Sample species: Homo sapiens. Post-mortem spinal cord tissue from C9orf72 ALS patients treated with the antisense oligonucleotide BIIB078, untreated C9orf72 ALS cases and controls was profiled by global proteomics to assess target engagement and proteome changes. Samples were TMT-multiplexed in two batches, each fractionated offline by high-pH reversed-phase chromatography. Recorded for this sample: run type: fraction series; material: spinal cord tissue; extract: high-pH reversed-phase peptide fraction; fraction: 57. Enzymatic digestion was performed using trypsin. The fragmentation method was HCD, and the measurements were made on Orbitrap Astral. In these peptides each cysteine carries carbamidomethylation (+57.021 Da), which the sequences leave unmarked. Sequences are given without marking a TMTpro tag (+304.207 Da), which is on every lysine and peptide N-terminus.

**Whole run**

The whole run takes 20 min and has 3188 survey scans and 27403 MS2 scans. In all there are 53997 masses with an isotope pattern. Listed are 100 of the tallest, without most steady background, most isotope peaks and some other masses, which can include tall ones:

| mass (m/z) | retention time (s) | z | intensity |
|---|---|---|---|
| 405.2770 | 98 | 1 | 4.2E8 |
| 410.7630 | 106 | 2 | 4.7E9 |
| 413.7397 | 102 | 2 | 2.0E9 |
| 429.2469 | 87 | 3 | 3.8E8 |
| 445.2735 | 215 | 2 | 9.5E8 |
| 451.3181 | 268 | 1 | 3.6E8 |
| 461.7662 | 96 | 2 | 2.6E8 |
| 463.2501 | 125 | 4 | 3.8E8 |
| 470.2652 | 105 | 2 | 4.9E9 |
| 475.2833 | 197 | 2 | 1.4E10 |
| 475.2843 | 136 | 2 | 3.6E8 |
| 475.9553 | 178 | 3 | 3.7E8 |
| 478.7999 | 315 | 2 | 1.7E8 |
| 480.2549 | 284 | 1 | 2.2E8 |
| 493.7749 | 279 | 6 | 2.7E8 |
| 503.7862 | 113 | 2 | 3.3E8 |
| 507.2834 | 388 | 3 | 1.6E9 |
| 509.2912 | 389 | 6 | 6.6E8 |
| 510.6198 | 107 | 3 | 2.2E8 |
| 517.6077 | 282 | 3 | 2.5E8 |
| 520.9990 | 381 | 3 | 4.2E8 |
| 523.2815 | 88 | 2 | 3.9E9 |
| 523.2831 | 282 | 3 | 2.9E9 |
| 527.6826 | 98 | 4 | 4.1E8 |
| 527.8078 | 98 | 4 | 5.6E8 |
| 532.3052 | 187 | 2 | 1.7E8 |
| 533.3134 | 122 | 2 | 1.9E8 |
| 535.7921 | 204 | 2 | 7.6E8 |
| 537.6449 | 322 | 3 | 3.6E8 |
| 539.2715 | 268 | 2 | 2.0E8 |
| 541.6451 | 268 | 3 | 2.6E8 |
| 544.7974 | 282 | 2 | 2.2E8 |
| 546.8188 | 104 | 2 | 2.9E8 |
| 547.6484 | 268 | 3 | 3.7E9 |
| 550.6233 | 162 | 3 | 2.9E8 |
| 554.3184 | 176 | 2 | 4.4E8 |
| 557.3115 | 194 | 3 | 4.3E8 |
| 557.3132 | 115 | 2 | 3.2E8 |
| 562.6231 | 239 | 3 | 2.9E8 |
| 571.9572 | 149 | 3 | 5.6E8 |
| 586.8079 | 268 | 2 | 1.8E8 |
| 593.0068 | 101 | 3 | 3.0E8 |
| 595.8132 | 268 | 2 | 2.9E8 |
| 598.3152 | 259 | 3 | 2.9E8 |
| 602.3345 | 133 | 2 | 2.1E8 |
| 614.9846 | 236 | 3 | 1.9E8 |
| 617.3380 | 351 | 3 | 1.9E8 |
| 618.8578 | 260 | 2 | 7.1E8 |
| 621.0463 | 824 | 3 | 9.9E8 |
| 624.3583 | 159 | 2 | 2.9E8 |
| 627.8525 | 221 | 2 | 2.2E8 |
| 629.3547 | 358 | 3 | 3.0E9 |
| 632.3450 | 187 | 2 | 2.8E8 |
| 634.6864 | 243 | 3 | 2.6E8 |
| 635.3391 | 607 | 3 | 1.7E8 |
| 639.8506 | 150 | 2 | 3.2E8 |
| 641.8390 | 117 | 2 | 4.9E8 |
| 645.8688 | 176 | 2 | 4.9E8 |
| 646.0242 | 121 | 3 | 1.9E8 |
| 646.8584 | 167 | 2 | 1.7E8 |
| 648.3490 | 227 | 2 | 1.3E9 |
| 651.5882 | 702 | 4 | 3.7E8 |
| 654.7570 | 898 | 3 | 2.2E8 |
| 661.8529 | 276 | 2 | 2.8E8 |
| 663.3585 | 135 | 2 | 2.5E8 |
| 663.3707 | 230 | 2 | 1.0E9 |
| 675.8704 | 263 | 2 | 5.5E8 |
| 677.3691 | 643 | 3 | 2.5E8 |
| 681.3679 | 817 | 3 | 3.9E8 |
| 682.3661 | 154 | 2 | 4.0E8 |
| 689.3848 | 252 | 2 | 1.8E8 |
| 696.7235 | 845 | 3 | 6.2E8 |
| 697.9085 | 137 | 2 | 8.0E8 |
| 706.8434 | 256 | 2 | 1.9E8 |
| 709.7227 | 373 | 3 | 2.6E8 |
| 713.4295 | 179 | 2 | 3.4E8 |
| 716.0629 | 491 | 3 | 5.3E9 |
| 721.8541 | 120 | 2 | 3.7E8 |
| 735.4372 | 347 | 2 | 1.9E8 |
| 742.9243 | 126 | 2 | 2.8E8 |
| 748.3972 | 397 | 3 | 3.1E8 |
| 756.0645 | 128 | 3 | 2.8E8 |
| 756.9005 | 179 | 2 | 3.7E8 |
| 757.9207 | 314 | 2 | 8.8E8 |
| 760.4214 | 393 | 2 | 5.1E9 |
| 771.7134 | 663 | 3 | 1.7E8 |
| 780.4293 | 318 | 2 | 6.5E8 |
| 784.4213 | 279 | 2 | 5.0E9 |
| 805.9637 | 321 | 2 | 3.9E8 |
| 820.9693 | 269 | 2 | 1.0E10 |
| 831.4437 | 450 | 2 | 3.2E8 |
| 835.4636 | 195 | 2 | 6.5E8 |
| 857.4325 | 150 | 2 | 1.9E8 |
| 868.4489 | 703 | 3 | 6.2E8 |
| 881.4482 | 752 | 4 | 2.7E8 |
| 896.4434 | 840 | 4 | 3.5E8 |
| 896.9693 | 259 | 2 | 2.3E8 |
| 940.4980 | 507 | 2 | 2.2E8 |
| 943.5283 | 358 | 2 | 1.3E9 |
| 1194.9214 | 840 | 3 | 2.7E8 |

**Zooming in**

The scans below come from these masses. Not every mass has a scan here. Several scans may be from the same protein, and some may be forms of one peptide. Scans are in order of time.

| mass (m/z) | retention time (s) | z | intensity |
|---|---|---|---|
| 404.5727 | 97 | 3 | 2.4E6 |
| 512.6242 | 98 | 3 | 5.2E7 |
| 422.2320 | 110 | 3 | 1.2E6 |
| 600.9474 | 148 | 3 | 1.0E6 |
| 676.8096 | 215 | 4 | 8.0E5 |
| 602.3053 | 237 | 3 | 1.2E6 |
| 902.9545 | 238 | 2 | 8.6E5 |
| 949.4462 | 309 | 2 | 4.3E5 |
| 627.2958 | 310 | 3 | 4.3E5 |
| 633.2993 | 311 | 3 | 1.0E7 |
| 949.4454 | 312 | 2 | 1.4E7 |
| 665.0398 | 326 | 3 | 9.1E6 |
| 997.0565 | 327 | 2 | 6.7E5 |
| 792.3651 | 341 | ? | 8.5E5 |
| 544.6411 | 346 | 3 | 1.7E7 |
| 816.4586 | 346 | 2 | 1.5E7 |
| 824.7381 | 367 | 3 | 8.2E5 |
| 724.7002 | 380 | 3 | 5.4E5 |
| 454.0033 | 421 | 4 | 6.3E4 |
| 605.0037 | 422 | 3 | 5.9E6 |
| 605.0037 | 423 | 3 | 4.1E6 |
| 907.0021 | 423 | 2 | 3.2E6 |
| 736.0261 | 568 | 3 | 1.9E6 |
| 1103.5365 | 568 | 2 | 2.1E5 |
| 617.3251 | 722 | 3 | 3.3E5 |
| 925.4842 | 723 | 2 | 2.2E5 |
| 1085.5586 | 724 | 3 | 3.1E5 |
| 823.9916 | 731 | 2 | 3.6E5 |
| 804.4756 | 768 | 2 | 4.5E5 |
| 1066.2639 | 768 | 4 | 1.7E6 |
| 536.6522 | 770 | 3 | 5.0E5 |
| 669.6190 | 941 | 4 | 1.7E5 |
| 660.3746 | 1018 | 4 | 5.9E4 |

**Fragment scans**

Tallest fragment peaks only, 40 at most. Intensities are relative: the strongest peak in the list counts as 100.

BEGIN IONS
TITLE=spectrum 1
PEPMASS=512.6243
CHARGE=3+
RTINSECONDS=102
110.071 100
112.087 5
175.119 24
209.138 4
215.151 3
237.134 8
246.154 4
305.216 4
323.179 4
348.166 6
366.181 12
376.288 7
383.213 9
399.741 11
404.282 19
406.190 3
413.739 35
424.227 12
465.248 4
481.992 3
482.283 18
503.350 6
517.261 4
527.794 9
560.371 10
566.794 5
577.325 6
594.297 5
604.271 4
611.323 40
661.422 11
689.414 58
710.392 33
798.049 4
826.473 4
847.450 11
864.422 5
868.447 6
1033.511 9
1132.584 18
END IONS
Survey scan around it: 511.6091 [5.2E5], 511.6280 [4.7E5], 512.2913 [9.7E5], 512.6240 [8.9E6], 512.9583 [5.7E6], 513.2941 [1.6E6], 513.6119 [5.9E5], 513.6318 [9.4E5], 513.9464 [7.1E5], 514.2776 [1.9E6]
Putative peptide: VVGEHVEVHAR [almost certain]
Annotated peaks:
110.071 imm H
112.087 imm R-NH3
175.119 y1
209.138 HV-CO internal
237.134 HV internal
246.154 y2
305.216 cleaved tag
376.288 a1
383.213 y3
404.282 b1
413.739 b5^2+
424.227 y7^2+
482.283 y4
503.350 b2
517.261 y9^2+
527.794 b7^2+
560.371 b3
566.794 y10^2+
577.325 b8^2+
594.297 y5-NH3
611.323 y5
661.422 a4
689.414 b4
710.392 y6
826.473 b5
847.450 y7
1033.511 y9
1132.584 y10

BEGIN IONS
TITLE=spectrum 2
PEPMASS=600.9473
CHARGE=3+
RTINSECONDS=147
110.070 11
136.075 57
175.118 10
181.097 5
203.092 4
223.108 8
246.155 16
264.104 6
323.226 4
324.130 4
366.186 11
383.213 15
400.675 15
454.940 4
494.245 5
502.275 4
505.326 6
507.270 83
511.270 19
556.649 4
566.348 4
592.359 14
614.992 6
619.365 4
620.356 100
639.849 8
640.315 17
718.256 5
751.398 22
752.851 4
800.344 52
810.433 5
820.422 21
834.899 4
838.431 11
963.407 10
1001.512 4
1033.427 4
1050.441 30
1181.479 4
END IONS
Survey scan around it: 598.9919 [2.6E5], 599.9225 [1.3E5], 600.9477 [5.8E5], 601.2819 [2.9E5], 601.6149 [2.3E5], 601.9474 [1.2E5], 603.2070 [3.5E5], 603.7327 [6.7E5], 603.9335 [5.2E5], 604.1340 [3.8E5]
Putative peptide: SDLMSYCEQHAR [almost certain]
Annotated peaks:
110.070 imm H
136.075 imm Y
175.118 y1
246.155 y2
366.186 y3-NH3
383.213 y3
400.675 y6^2+
494.245 y4-NH3
507.270 b2
511.270 y4
592.359 a3
620.356 b3
640.315 y5
751.398 b4
800.344 y6
810.433 a5
820.422 b5-H2O
838.431 b5
963.407 y7
1033.427 y8-NH3
1050.441 y8
1181.479 y9

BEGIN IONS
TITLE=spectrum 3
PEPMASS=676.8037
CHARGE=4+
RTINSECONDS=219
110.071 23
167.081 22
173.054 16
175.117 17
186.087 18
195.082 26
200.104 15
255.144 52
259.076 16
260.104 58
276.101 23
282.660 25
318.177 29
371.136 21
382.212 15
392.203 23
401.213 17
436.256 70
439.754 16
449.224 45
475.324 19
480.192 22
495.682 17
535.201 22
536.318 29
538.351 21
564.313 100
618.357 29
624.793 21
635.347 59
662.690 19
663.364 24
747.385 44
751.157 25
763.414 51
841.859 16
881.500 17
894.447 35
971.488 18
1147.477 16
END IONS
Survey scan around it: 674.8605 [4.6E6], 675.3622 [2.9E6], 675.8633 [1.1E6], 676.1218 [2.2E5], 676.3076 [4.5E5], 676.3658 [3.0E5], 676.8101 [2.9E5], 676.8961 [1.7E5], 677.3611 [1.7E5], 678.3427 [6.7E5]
Putative peptide: MQAQMQMQM(ox)QGGDGDGGALGHHV [about even]; alternatively MQAQMQM(ox)QMQGGDGDGGALGHHV [about even]
The site of the modification is ambiguous.
Annotated peaks (first sequence):
110.071 imm H
173.054 GD internal
186.087 QG internal
200.104 QA internal
255.144 y2
260.104 QM internal
276.101 QM(ox) internal
392.203 y3
436.256 b1
449.224 y4
535.201 QMQM(ox) internal
536.318 a2
564.313 b2
635.347 b3
747.385 y8
763.414 b4
841.859 y17^2+
894.447 b5

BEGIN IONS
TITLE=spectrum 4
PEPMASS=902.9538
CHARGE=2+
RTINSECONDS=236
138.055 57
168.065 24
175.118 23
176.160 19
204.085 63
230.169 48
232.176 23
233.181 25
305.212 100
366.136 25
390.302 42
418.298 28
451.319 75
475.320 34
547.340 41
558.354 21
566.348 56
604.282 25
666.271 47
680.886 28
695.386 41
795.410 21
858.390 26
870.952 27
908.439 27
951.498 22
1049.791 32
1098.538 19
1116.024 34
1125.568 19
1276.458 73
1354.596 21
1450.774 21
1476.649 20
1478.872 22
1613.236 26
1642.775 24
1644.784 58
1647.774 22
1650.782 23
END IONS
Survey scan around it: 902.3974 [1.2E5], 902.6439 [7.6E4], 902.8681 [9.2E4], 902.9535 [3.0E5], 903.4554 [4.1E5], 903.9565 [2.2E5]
Putative peptide: LECGGSAMEDK [almost certain]
Annotated peaks:
305.212 cleaved tag
390.302 a1
418.298 b1
451.319 y1
547.340 b2
566.348 y2
695.386 y3
908.439 b6
1098.538 y8
1354.596 b10

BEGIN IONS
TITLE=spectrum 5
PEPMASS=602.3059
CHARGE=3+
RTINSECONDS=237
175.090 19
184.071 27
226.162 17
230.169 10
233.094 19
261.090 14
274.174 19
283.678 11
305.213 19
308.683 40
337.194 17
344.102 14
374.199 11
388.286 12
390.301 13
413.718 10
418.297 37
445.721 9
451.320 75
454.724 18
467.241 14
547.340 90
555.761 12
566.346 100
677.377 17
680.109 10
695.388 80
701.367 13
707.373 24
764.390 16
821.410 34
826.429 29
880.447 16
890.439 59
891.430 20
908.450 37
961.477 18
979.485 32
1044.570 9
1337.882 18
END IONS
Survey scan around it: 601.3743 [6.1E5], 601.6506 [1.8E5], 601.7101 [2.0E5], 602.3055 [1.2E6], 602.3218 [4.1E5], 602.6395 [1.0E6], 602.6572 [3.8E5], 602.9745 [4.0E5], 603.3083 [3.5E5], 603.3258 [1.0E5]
Same neutral mass as scan 4, in a different charge state and at about the same time. Shared peaks include that scan's b1, b2, b6, y1, y2 and y3.
Putative peptide: LECGGSAMEDK [almost certain]
Annotated peaks:
226.162 y1^2+
233.094 ME-CO internal
261.090 ME internal
283.678 y2^2+
305.213 cleaved tag
390.301 a1
413.718 y4^2+
418.297 b1
451.320 y1
547.340 b2
566.346 y2
677.377 y3-H2O
695.388 y3
707.373 b3
764.390 b4
821.410 b5
826.429 y4
880.447 y5-NH3
890.439 b6-H2O
908.450 b6
961.477 b7-H2O
979.485 b7

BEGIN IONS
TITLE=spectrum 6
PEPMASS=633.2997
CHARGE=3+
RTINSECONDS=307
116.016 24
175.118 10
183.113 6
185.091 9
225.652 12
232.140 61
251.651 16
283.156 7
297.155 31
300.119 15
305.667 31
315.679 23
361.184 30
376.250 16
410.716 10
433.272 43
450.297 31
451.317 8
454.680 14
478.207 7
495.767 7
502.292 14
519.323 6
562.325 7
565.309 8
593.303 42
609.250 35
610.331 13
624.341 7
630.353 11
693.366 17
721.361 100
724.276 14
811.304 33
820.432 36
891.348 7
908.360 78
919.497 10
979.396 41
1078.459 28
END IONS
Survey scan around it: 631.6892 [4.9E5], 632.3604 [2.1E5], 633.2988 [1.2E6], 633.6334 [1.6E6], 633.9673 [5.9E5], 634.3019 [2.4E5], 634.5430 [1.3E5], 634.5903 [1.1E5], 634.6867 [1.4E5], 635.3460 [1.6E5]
Putative peptide: AGCQVVAPSDMMDGR [almost certain]
Annotated peaks:
175.118 y1
185.091 PS internal
232.140 y2
300.119 PSD internal
376.250 b1
433.272 b2
454.680 y8^2+
478.207 y4
565.309 a3
593.303 b3
609.250 y5
693.366 a4
721.361 b4
724.276 y6
811.304 y7
820.432 b5
908.360 y8
919.497 b6
979.396 y9
1078.459 y10

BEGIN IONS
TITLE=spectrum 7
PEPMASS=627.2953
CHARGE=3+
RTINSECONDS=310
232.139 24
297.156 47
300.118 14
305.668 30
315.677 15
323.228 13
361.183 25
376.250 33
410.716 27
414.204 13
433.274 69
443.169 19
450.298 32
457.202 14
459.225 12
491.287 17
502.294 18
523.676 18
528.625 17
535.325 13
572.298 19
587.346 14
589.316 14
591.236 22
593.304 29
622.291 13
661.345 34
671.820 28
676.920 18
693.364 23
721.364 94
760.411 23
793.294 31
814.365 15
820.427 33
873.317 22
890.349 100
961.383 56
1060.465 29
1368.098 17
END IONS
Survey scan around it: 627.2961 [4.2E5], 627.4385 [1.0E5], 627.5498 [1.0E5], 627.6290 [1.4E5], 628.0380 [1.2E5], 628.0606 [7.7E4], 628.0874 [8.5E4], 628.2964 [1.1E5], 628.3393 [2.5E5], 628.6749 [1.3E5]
Against scan 6, this peptide measures about 18.01 Da lighter. Shared peaks include scan 6's b1, b2, b3, b4, b5 and y2. Shifted by that mass: scan 6's y5 to 591.236, y7 to 793.294, y8 to 890.349, y9 to 961.383, y10 to 1060.465.
Putative peptide: AGCQVVAPSDMMD(-h2o)GR [highly likely]
Annotated peaks:
232.139 y2
300.118 PSD internal
376.250 b1
433.274 b2
443.169 y4-NH3
591.236 y5
593.304 b3
693.364 a4
721.364 b4
793.294 y7
820.427 b5
873.317 y8-NH3
890.349 y8
961.383 y9
1060.465 y10

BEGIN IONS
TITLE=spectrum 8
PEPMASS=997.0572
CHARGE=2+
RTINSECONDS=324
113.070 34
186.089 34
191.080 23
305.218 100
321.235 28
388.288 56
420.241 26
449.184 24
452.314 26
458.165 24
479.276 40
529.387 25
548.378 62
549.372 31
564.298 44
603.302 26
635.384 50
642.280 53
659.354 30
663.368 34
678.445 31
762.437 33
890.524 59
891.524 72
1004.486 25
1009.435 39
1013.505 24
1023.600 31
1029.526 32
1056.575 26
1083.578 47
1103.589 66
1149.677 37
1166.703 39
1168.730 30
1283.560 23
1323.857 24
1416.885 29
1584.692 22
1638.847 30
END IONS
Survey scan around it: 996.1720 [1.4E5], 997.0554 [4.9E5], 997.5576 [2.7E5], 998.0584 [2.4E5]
Putative peptide: DSGVVPVGTEEAPK [highly likely]
Annotated peaks:
305.218 cleaved tag
420.241 b1
479.276 a2
548.378 y2
564.298 b3
663.368 b4
762.437 b5

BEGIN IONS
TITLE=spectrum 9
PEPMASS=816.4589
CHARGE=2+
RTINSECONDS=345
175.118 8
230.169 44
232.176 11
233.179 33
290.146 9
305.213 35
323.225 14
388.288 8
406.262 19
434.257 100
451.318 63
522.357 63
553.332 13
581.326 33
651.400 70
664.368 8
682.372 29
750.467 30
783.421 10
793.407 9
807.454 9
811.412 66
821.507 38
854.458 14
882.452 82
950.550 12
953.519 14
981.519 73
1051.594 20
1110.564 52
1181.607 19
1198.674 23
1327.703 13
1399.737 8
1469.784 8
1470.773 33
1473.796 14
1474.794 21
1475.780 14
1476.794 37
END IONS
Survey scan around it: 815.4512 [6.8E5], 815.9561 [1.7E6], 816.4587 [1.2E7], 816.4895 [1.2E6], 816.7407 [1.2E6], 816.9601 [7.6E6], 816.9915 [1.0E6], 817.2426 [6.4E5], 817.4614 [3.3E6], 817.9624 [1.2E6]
Putative peptide: EFTEAVEAK [almost certain]
Annotated peaks:
305.213 cleaved tag
406.262 a1
434.257 b1
451.318 y1
522.357 y2
553.332 a2
581.326 b2
651.400 y3
664.368 b3-H2O
682.372 b3
750.467 y4
783.421 a4
793.407 b4-H2O
807.454 parent-H2O^2+
811.412 b4
821.507 y5
854.458 a5
882.452 b5
950.550 y6
981.519 b6
1051.594 y7
1110.564 b7
1181.607 b8
1198.674 y8

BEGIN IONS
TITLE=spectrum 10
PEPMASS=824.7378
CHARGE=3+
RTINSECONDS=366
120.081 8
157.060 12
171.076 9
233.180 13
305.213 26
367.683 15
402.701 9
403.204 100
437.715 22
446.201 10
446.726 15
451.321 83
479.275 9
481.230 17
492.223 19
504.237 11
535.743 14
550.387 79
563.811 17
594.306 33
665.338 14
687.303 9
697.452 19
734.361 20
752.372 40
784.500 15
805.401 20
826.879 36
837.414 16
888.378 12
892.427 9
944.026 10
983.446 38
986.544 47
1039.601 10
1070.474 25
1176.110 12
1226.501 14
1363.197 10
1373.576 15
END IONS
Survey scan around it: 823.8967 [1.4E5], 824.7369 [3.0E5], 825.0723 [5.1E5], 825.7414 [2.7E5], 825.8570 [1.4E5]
Putative peptide: SSDASACSSSEISDSFVK [almost certain]
Annotated peaks:
120.081 imm F
305.213 cleaved tag
451.321 y1
479.275 b2
550.387 y2
594.306 b3
665.338 b4
697.452 y3
734.361 b5-H2O
752.372 b5
784.500 y4
805.401 b6-H2O
983.446 b7
986.544 y6
1070.474 b8
1373.576 b11

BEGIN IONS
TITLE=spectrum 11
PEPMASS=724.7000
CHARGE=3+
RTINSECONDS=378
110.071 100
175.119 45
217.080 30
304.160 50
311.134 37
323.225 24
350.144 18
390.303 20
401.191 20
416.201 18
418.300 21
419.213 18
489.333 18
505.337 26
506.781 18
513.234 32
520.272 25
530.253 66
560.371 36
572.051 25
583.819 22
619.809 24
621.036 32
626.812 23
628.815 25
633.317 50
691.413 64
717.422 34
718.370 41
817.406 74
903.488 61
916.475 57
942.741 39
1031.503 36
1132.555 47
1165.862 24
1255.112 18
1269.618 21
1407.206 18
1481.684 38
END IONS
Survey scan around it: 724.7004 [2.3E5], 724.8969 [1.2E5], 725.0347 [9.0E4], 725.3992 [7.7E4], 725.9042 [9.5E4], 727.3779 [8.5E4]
Putative peptide: LAAMPDHTDVSLSPEER [almost certain]
Annotated peaks:
110.071 imm H
175.119 y1
217.080 TD internal
304.160 y2
350.144 PDH internal
390.303 a1
418.300 b1
489.333 b2
513.234 y4-NH3
530.253 y4
560.371 b3
619.809 b9-H2O^2+
628.815 b9^2+
691.413 b4
817.406 y7
903.488 b6
916.475 y8
1031.503 y9
1132.555 y10
1269.618 y11
1481.684 y13

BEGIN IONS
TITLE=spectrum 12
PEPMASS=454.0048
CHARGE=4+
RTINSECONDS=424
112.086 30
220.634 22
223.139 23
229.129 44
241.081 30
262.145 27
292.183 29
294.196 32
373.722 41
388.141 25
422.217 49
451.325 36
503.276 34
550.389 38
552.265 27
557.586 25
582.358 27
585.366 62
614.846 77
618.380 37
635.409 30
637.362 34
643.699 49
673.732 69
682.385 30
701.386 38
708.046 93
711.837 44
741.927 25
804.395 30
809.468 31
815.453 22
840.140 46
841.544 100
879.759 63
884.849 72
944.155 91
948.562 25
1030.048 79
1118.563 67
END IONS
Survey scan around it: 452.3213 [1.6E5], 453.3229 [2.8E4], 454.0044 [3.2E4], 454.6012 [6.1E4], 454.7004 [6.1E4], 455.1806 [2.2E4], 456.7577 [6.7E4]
Putative peptide: ALEQQVEEMK [highly likely]
Annotated peaks:
451.325 y1
582.358 y2
618.380 b3

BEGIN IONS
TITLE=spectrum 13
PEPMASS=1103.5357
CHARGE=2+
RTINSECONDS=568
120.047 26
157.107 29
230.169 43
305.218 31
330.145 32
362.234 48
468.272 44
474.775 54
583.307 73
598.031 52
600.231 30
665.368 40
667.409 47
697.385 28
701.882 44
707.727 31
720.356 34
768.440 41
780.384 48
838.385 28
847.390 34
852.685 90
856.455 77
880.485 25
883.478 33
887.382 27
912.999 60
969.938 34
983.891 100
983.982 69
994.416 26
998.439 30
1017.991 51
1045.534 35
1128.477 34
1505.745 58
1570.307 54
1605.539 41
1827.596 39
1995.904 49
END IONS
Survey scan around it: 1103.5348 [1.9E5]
Putative peptide: YDLFSDDYDTSEK [highly likely]
Annotated peaks:
305.218 cleaved tag
468.272 b1
583.307 b2
768.440 y4
883.478 y5
1045.534 b6

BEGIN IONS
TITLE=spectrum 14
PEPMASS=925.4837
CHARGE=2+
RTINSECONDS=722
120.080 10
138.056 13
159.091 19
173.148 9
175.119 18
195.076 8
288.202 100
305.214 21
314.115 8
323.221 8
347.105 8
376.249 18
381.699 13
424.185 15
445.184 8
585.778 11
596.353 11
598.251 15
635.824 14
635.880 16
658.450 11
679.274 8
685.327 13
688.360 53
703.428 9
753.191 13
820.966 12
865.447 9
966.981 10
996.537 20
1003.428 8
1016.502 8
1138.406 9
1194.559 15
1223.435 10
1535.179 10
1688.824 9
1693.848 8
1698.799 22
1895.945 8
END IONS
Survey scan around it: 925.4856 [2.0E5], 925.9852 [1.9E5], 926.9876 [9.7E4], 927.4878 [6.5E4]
Putative peptide: ALVDMVNDGVEDLR [highly likely]
Annotated peaks:
175.119 y1
288.202 y2
305.214 cleaved tag
376.249 b1
688.360 y6
703.428 b4
1016.502 y9

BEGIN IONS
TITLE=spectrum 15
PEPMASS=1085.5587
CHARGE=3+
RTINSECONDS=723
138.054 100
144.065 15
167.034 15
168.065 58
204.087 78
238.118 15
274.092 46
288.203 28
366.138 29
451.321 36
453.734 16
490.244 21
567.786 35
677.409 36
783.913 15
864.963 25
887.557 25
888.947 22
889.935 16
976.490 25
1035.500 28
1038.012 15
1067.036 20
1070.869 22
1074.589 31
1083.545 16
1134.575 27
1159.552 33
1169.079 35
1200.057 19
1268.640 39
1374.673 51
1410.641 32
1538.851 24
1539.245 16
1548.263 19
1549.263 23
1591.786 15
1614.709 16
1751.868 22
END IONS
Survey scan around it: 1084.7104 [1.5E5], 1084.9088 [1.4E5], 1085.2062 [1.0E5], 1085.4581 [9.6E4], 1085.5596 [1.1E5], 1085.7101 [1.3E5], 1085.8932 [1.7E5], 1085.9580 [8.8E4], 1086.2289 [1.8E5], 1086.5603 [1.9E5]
Putative peptide: TTPDQELVPASEPVWERPWSVEEIR [about even]
Annotated peaks:
288.203 y2
976.490 b6
1083.545 y18^2+
1268.640 y21^2+
1374.673 y23^2+
1751.868 b14-NH3

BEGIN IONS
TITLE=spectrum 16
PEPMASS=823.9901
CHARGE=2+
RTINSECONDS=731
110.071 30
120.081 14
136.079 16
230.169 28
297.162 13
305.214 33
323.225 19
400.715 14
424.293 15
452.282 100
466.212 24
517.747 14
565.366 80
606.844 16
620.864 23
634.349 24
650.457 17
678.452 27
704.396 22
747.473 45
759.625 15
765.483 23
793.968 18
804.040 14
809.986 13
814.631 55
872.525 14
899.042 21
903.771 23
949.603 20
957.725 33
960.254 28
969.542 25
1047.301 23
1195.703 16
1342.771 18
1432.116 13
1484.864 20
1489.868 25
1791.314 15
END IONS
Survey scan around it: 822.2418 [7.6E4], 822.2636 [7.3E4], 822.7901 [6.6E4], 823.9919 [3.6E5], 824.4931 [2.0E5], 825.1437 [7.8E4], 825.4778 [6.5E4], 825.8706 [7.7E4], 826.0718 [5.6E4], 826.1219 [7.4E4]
Putative peptide: FILSLASCK [almost certain]
Annotated peaks:
120.081 imm F
305.214 cleaved tag
452.282 b1
565.366 b2
650.457 a3
678.452 b3
747.473 b4-H2O
765.483 b4
949.603 b6
969.542 y6
1195.703 y8

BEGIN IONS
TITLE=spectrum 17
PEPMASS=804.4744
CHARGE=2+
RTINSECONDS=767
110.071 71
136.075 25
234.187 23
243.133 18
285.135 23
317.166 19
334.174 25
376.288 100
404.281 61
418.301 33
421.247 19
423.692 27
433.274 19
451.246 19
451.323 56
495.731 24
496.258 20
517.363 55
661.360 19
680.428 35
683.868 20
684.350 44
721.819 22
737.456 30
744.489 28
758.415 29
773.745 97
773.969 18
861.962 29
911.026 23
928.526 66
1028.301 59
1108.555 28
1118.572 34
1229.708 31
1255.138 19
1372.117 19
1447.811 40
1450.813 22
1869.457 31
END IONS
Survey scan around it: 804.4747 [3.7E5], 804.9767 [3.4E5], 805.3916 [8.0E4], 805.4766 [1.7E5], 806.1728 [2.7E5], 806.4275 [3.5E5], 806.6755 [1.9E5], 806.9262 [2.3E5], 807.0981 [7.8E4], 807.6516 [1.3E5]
Putative peptide: VLYGLFCK [almost certain]
Annotated peaks:
136.075 imm Y
334.174 LYG internal
376.288 a1
404.281 b1
451.323 y1
517.363 b2
680.428 b3
737.456 b4
758.415 y3
928.526 y5

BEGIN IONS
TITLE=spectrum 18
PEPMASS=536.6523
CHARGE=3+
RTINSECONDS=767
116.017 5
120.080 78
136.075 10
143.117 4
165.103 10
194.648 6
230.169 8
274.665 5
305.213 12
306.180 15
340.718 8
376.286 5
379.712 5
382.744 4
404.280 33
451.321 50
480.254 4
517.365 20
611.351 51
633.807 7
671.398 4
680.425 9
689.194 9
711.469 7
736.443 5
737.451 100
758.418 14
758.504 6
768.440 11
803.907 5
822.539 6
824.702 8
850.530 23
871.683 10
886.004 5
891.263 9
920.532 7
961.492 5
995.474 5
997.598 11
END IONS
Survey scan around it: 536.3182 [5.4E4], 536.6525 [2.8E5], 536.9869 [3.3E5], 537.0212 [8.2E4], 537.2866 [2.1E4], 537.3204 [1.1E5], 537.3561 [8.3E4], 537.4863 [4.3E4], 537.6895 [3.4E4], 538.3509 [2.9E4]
Same neutral mass as scan 17, at another charge and at about the same time. Recurring here: that scan's b1, b2, b3, b4, y1 and y3.
Putative peptide: VLYGLFCK [almost certain]
Annotated peaks:
120.080 imm F
136.075 imm Y
305.213 cleaved tag
306.180 y2^2+
376.286 a1
379.712 y3^2+
404.280 b1
451.321 y1
517.365 b2
611.351 y2
680.425 b3
737.451 b4
758.418 y3
822.539 a5
850.530 b5
997.598 b6

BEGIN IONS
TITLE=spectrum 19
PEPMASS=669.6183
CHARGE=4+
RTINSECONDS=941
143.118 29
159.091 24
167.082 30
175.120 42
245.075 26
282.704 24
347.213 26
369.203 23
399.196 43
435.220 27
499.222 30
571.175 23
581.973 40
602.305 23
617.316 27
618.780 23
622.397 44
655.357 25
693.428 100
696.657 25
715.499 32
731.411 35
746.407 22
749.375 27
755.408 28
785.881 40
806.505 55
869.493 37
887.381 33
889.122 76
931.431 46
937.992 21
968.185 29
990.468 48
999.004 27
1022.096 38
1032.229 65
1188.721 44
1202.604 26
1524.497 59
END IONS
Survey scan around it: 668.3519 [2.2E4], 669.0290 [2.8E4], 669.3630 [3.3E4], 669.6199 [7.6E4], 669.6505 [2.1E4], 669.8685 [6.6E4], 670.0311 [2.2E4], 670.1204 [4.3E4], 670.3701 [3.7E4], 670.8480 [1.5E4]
Putative peptide: FGLALAVAGGVVNSALYNVDAGHR [highly likely]
Annotated peaks:
175.120 y1
369.203 y3
622.397 b3
693.428 b4
749.375 y14-NH3^2+
806.505 b5
931.431 y8
1202.604 y11

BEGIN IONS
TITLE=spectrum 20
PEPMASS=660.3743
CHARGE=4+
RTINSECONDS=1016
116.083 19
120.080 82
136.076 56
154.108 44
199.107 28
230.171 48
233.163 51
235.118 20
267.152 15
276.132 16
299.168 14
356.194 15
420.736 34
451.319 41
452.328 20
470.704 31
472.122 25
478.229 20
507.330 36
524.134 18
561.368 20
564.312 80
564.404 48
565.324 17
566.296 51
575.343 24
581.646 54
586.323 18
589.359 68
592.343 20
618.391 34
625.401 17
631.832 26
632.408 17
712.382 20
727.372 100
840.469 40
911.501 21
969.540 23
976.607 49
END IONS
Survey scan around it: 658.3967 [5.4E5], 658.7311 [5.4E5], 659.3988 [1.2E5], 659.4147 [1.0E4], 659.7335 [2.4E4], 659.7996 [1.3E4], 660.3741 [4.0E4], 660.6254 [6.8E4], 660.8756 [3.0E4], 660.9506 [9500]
Putative peptide: VCYIAGFFLTVSPESVLK [highly likely]
Annotated peaks:
120.080 imm F
136.076 imm Y
276.132 AGF internal
451.319 y1
564.312 b2
564.404 y2
727.372 b3
840.469 b4
911.501 b5
976.607 y6

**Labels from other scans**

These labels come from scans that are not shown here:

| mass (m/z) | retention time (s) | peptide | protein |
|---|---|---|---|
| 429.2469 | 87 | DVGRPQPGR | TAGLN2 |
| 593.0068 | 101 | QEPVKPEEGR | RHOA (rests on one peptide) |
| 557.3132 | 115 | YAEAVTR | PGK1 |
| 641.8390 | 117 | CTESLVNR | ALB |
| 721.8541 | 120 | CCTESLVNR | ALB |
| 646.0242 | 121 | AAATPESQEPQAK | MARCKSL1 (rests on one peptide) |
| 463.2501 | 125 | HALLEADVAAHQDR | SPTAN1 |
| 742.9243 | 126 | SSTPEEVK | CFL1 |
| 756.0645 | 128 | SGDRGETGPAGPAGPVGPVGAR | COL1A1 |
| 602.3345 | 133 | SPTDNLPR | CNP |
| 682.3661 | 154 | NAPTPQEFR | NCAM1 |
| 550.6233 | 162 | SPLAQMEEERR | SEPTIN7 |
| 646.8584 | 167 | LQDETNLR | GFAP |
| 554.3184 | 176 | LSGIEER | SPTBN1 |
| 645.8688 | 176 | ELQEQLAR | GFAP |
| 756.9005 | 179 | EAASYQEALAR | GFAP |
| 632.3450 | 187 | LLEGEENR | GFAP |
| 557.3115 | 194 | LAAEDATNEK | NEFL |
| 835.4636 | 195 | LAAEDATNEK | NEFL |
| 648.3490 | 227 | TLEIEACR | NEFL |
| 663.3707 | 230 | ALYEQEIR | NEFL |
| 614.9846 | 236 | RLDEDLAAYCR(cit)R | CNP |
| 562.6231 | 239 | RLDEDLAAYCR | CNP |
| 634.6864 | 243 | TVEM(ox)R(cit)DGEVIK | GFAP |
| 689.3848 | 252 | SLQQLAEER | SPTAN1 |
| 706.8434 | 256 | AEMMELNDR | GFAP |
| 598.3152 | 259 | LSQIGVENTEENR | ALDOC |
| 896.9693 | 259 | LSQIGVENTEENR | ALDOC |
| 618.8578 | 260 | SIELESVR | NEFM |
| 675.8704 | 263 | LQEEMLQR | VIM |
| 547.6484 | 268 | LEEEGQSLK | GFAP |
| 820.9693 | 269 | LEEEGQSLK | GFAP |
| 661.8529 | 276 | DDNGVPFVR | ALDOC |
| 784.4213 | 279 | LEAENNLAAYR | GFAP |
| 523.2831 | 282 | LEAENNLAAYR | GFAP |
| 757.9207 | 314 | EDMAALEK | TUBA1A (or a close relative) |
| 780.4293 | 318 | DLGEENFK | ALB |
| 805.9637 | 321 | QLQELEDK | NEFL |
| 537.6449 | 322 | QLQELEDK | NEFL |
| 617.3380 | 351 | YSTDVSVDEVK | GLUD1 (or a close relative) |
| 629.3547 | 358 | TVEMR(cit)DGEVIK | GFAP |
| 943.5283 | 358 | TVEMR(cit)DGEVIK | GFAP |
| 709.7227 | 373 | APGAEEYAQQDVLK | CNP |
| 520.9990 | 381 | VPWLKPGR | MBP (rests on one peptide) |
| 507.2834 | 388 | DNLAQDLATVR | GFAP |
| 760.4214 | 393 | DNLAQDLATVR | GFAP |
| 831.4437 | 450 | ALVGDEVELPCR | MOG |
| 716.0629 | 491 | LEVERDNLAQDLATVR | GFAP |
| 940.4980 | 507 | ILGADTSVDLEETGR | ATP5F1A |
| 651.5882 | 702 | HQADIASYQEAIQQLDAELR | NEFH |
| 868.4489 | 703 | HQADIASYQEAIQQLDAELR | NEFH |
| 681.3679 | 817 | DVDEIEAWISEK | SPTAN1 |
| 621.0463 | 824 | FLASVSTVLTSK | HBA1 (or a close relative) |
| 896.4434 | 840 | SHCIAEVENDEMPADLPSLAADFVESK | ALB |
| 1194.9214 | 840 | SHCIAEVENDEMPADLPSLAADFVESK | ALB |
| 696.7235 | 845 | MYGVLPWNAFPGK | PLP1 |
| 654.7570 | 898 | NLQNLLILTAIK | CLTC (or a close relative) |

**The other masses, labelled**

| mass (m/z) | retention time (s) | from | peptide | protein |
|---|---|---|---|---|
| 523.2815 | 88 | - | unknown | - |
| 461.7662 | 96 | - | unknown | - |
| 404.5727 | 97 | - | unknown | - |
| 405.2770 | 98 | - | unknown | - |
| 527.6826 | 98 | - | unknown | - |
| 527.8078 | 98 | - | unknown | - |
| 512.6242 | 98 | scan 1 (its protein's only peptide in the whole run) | VVGEHVEVHAR | HSPB6 (rests on one peptide) |
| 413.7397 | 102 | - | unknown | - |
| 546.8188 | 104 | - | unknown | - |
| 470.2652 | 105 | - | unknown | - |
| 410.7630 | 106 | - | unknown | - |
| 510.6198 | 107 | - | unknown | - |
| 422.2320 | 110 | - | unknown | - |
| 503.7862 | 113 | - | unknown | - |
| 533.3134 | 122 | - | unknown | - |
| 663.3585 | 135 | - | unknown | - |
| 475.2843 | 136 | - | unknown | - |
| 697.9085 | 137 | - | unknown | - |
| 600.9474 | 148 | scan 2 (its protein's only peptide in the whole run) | SDLMSYCEQHAR | GNG7 (rests on one peptide) |
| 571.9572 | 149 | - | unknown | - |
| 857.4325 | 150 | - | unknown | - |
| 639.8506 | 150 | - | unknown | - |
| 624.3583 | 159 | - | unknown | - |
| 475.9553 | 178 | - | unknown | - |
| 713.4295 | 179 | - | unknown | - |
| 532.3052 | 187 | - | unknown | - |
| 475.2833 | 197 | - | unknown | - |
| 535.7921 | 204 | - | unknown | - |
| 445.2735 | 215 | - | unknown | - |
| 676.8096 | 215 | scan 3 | MQAQMQMQM(ox)QGGDGDGGALGHHV (site uncertain) | SEPTIN2 |
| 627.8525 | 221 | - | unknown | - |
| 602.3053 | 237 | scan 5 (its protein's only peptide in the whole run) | LECGGSAMEDK | ALDH1A3 (rests on one peptide) |
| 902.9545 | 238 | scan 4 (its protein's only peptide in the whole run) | LECGGSAMEDK | ALDH1A3 (rests on one peptide) |
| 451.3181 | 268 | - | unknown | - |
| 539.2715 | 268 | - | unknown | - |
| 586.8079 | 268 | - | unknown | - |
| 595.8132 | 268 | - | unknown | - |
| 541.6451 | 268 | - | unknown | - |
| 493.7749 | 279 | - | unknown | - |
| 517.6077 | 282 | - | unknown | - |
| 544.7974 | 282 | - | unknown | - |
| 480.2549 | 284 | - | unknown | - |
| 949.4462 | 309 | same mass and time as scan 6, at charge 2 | AGCQVVAPSDMMDGR | ALAD |
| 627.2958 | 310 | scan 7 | AGCQVVAPSDMMD(-h2o)GR | ALAD |
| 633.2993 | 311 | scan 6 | AGCQVVAPSDMMDGR | ALAD |
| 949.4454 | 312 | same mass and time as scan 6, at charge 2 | AGCQVVAPSDMMDGR | ALAD |
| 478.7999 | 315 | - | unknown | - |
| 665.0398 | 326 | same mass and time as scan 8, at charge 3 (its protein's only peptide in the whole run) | DSGVVPVGTEEAPK | TMEM126B (rests on one peptide) |
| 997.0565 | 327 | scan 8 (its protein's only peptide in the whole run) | DSGVVPVGTEEAPK | TMEM126B (rests on one peptide) |
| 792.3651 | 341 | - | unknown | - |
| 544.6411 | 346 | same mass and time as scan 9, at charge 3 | EFTEAVEAK | PHB1 |
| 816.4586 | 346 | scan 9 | EFTEAVEAK | PHB1 |
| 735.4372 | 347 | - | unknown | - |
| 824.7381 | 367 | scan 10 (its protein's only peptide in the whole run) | SSDASACSSSEISDSFVK | PRKACB (rests on one peptide) |
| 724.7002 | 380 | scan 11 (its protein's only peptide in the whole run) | LAAMPDHTDVSLSPEER | STAMBPL1 (rests on one peptide) |
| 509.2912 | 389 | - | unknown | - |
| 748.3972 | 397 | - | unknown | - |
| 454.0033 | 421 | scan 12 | ALEQQVEEMK | MYH9 |
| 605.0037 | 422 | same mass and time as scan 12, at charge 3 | ALEQQVEEMK | MYH9 |
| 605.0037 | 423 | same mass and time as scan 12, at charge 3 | ALEQQVEEMK | MYH9 |
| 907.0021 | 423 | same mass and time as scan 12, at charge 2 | ALEQQVEEMK | MYH9 |
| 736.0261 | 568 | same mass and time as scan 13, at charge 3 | YDLFSDDYDTSEK | SYNJ1 |
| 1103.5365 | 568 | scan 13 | YDLFSDDYDTSEK | SYNJ1 |
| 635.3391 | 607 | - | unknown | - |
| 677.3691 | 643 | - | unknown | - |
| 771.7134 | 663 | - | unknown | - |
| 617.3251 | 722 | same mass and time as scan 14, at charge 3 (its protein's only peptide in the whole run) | ALVDMVNDGVEDLR | GSTP1 (rests on one peptide) |
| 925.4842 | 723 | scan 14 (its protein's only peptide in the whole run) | ALVDMVNDGVEDLR | GSTP1 (rests on one peptide) |
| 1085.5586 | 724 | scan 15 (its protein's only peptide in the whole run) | TTPDQELVPASEPVWERPWSVEEIR (uncertain) | WASHC2C, if the peptide is right (rests on one peptide) |
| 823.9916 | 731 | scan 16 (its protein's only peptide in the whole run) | FILSLASCK | NAT10 (rests on one peptide) |
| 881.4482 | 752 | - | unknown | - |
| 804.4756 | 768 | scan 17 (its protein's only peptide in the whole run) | VLYGLFCK | PARVG (rests on one peptide) |
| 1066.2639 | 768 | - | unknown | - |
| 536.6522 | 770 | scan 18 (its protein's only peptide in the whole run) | VLYGLFCK | PARVG (rests on one peptide) |
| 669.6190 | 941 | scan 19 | FGLALAVAGGVVNSALYNVDAGHR | PHB1 |
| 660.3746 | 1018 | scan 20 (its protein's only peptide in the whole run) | VCYIAGFFLTVSPESVLK | ADK (rests on one peptide) |

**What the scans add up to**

- Scans 9 and 19: 2 peptides of Prohibitin 1 (PHB1, P35232). These scans cover residues 12-35 and 178-186 of its 272 residues.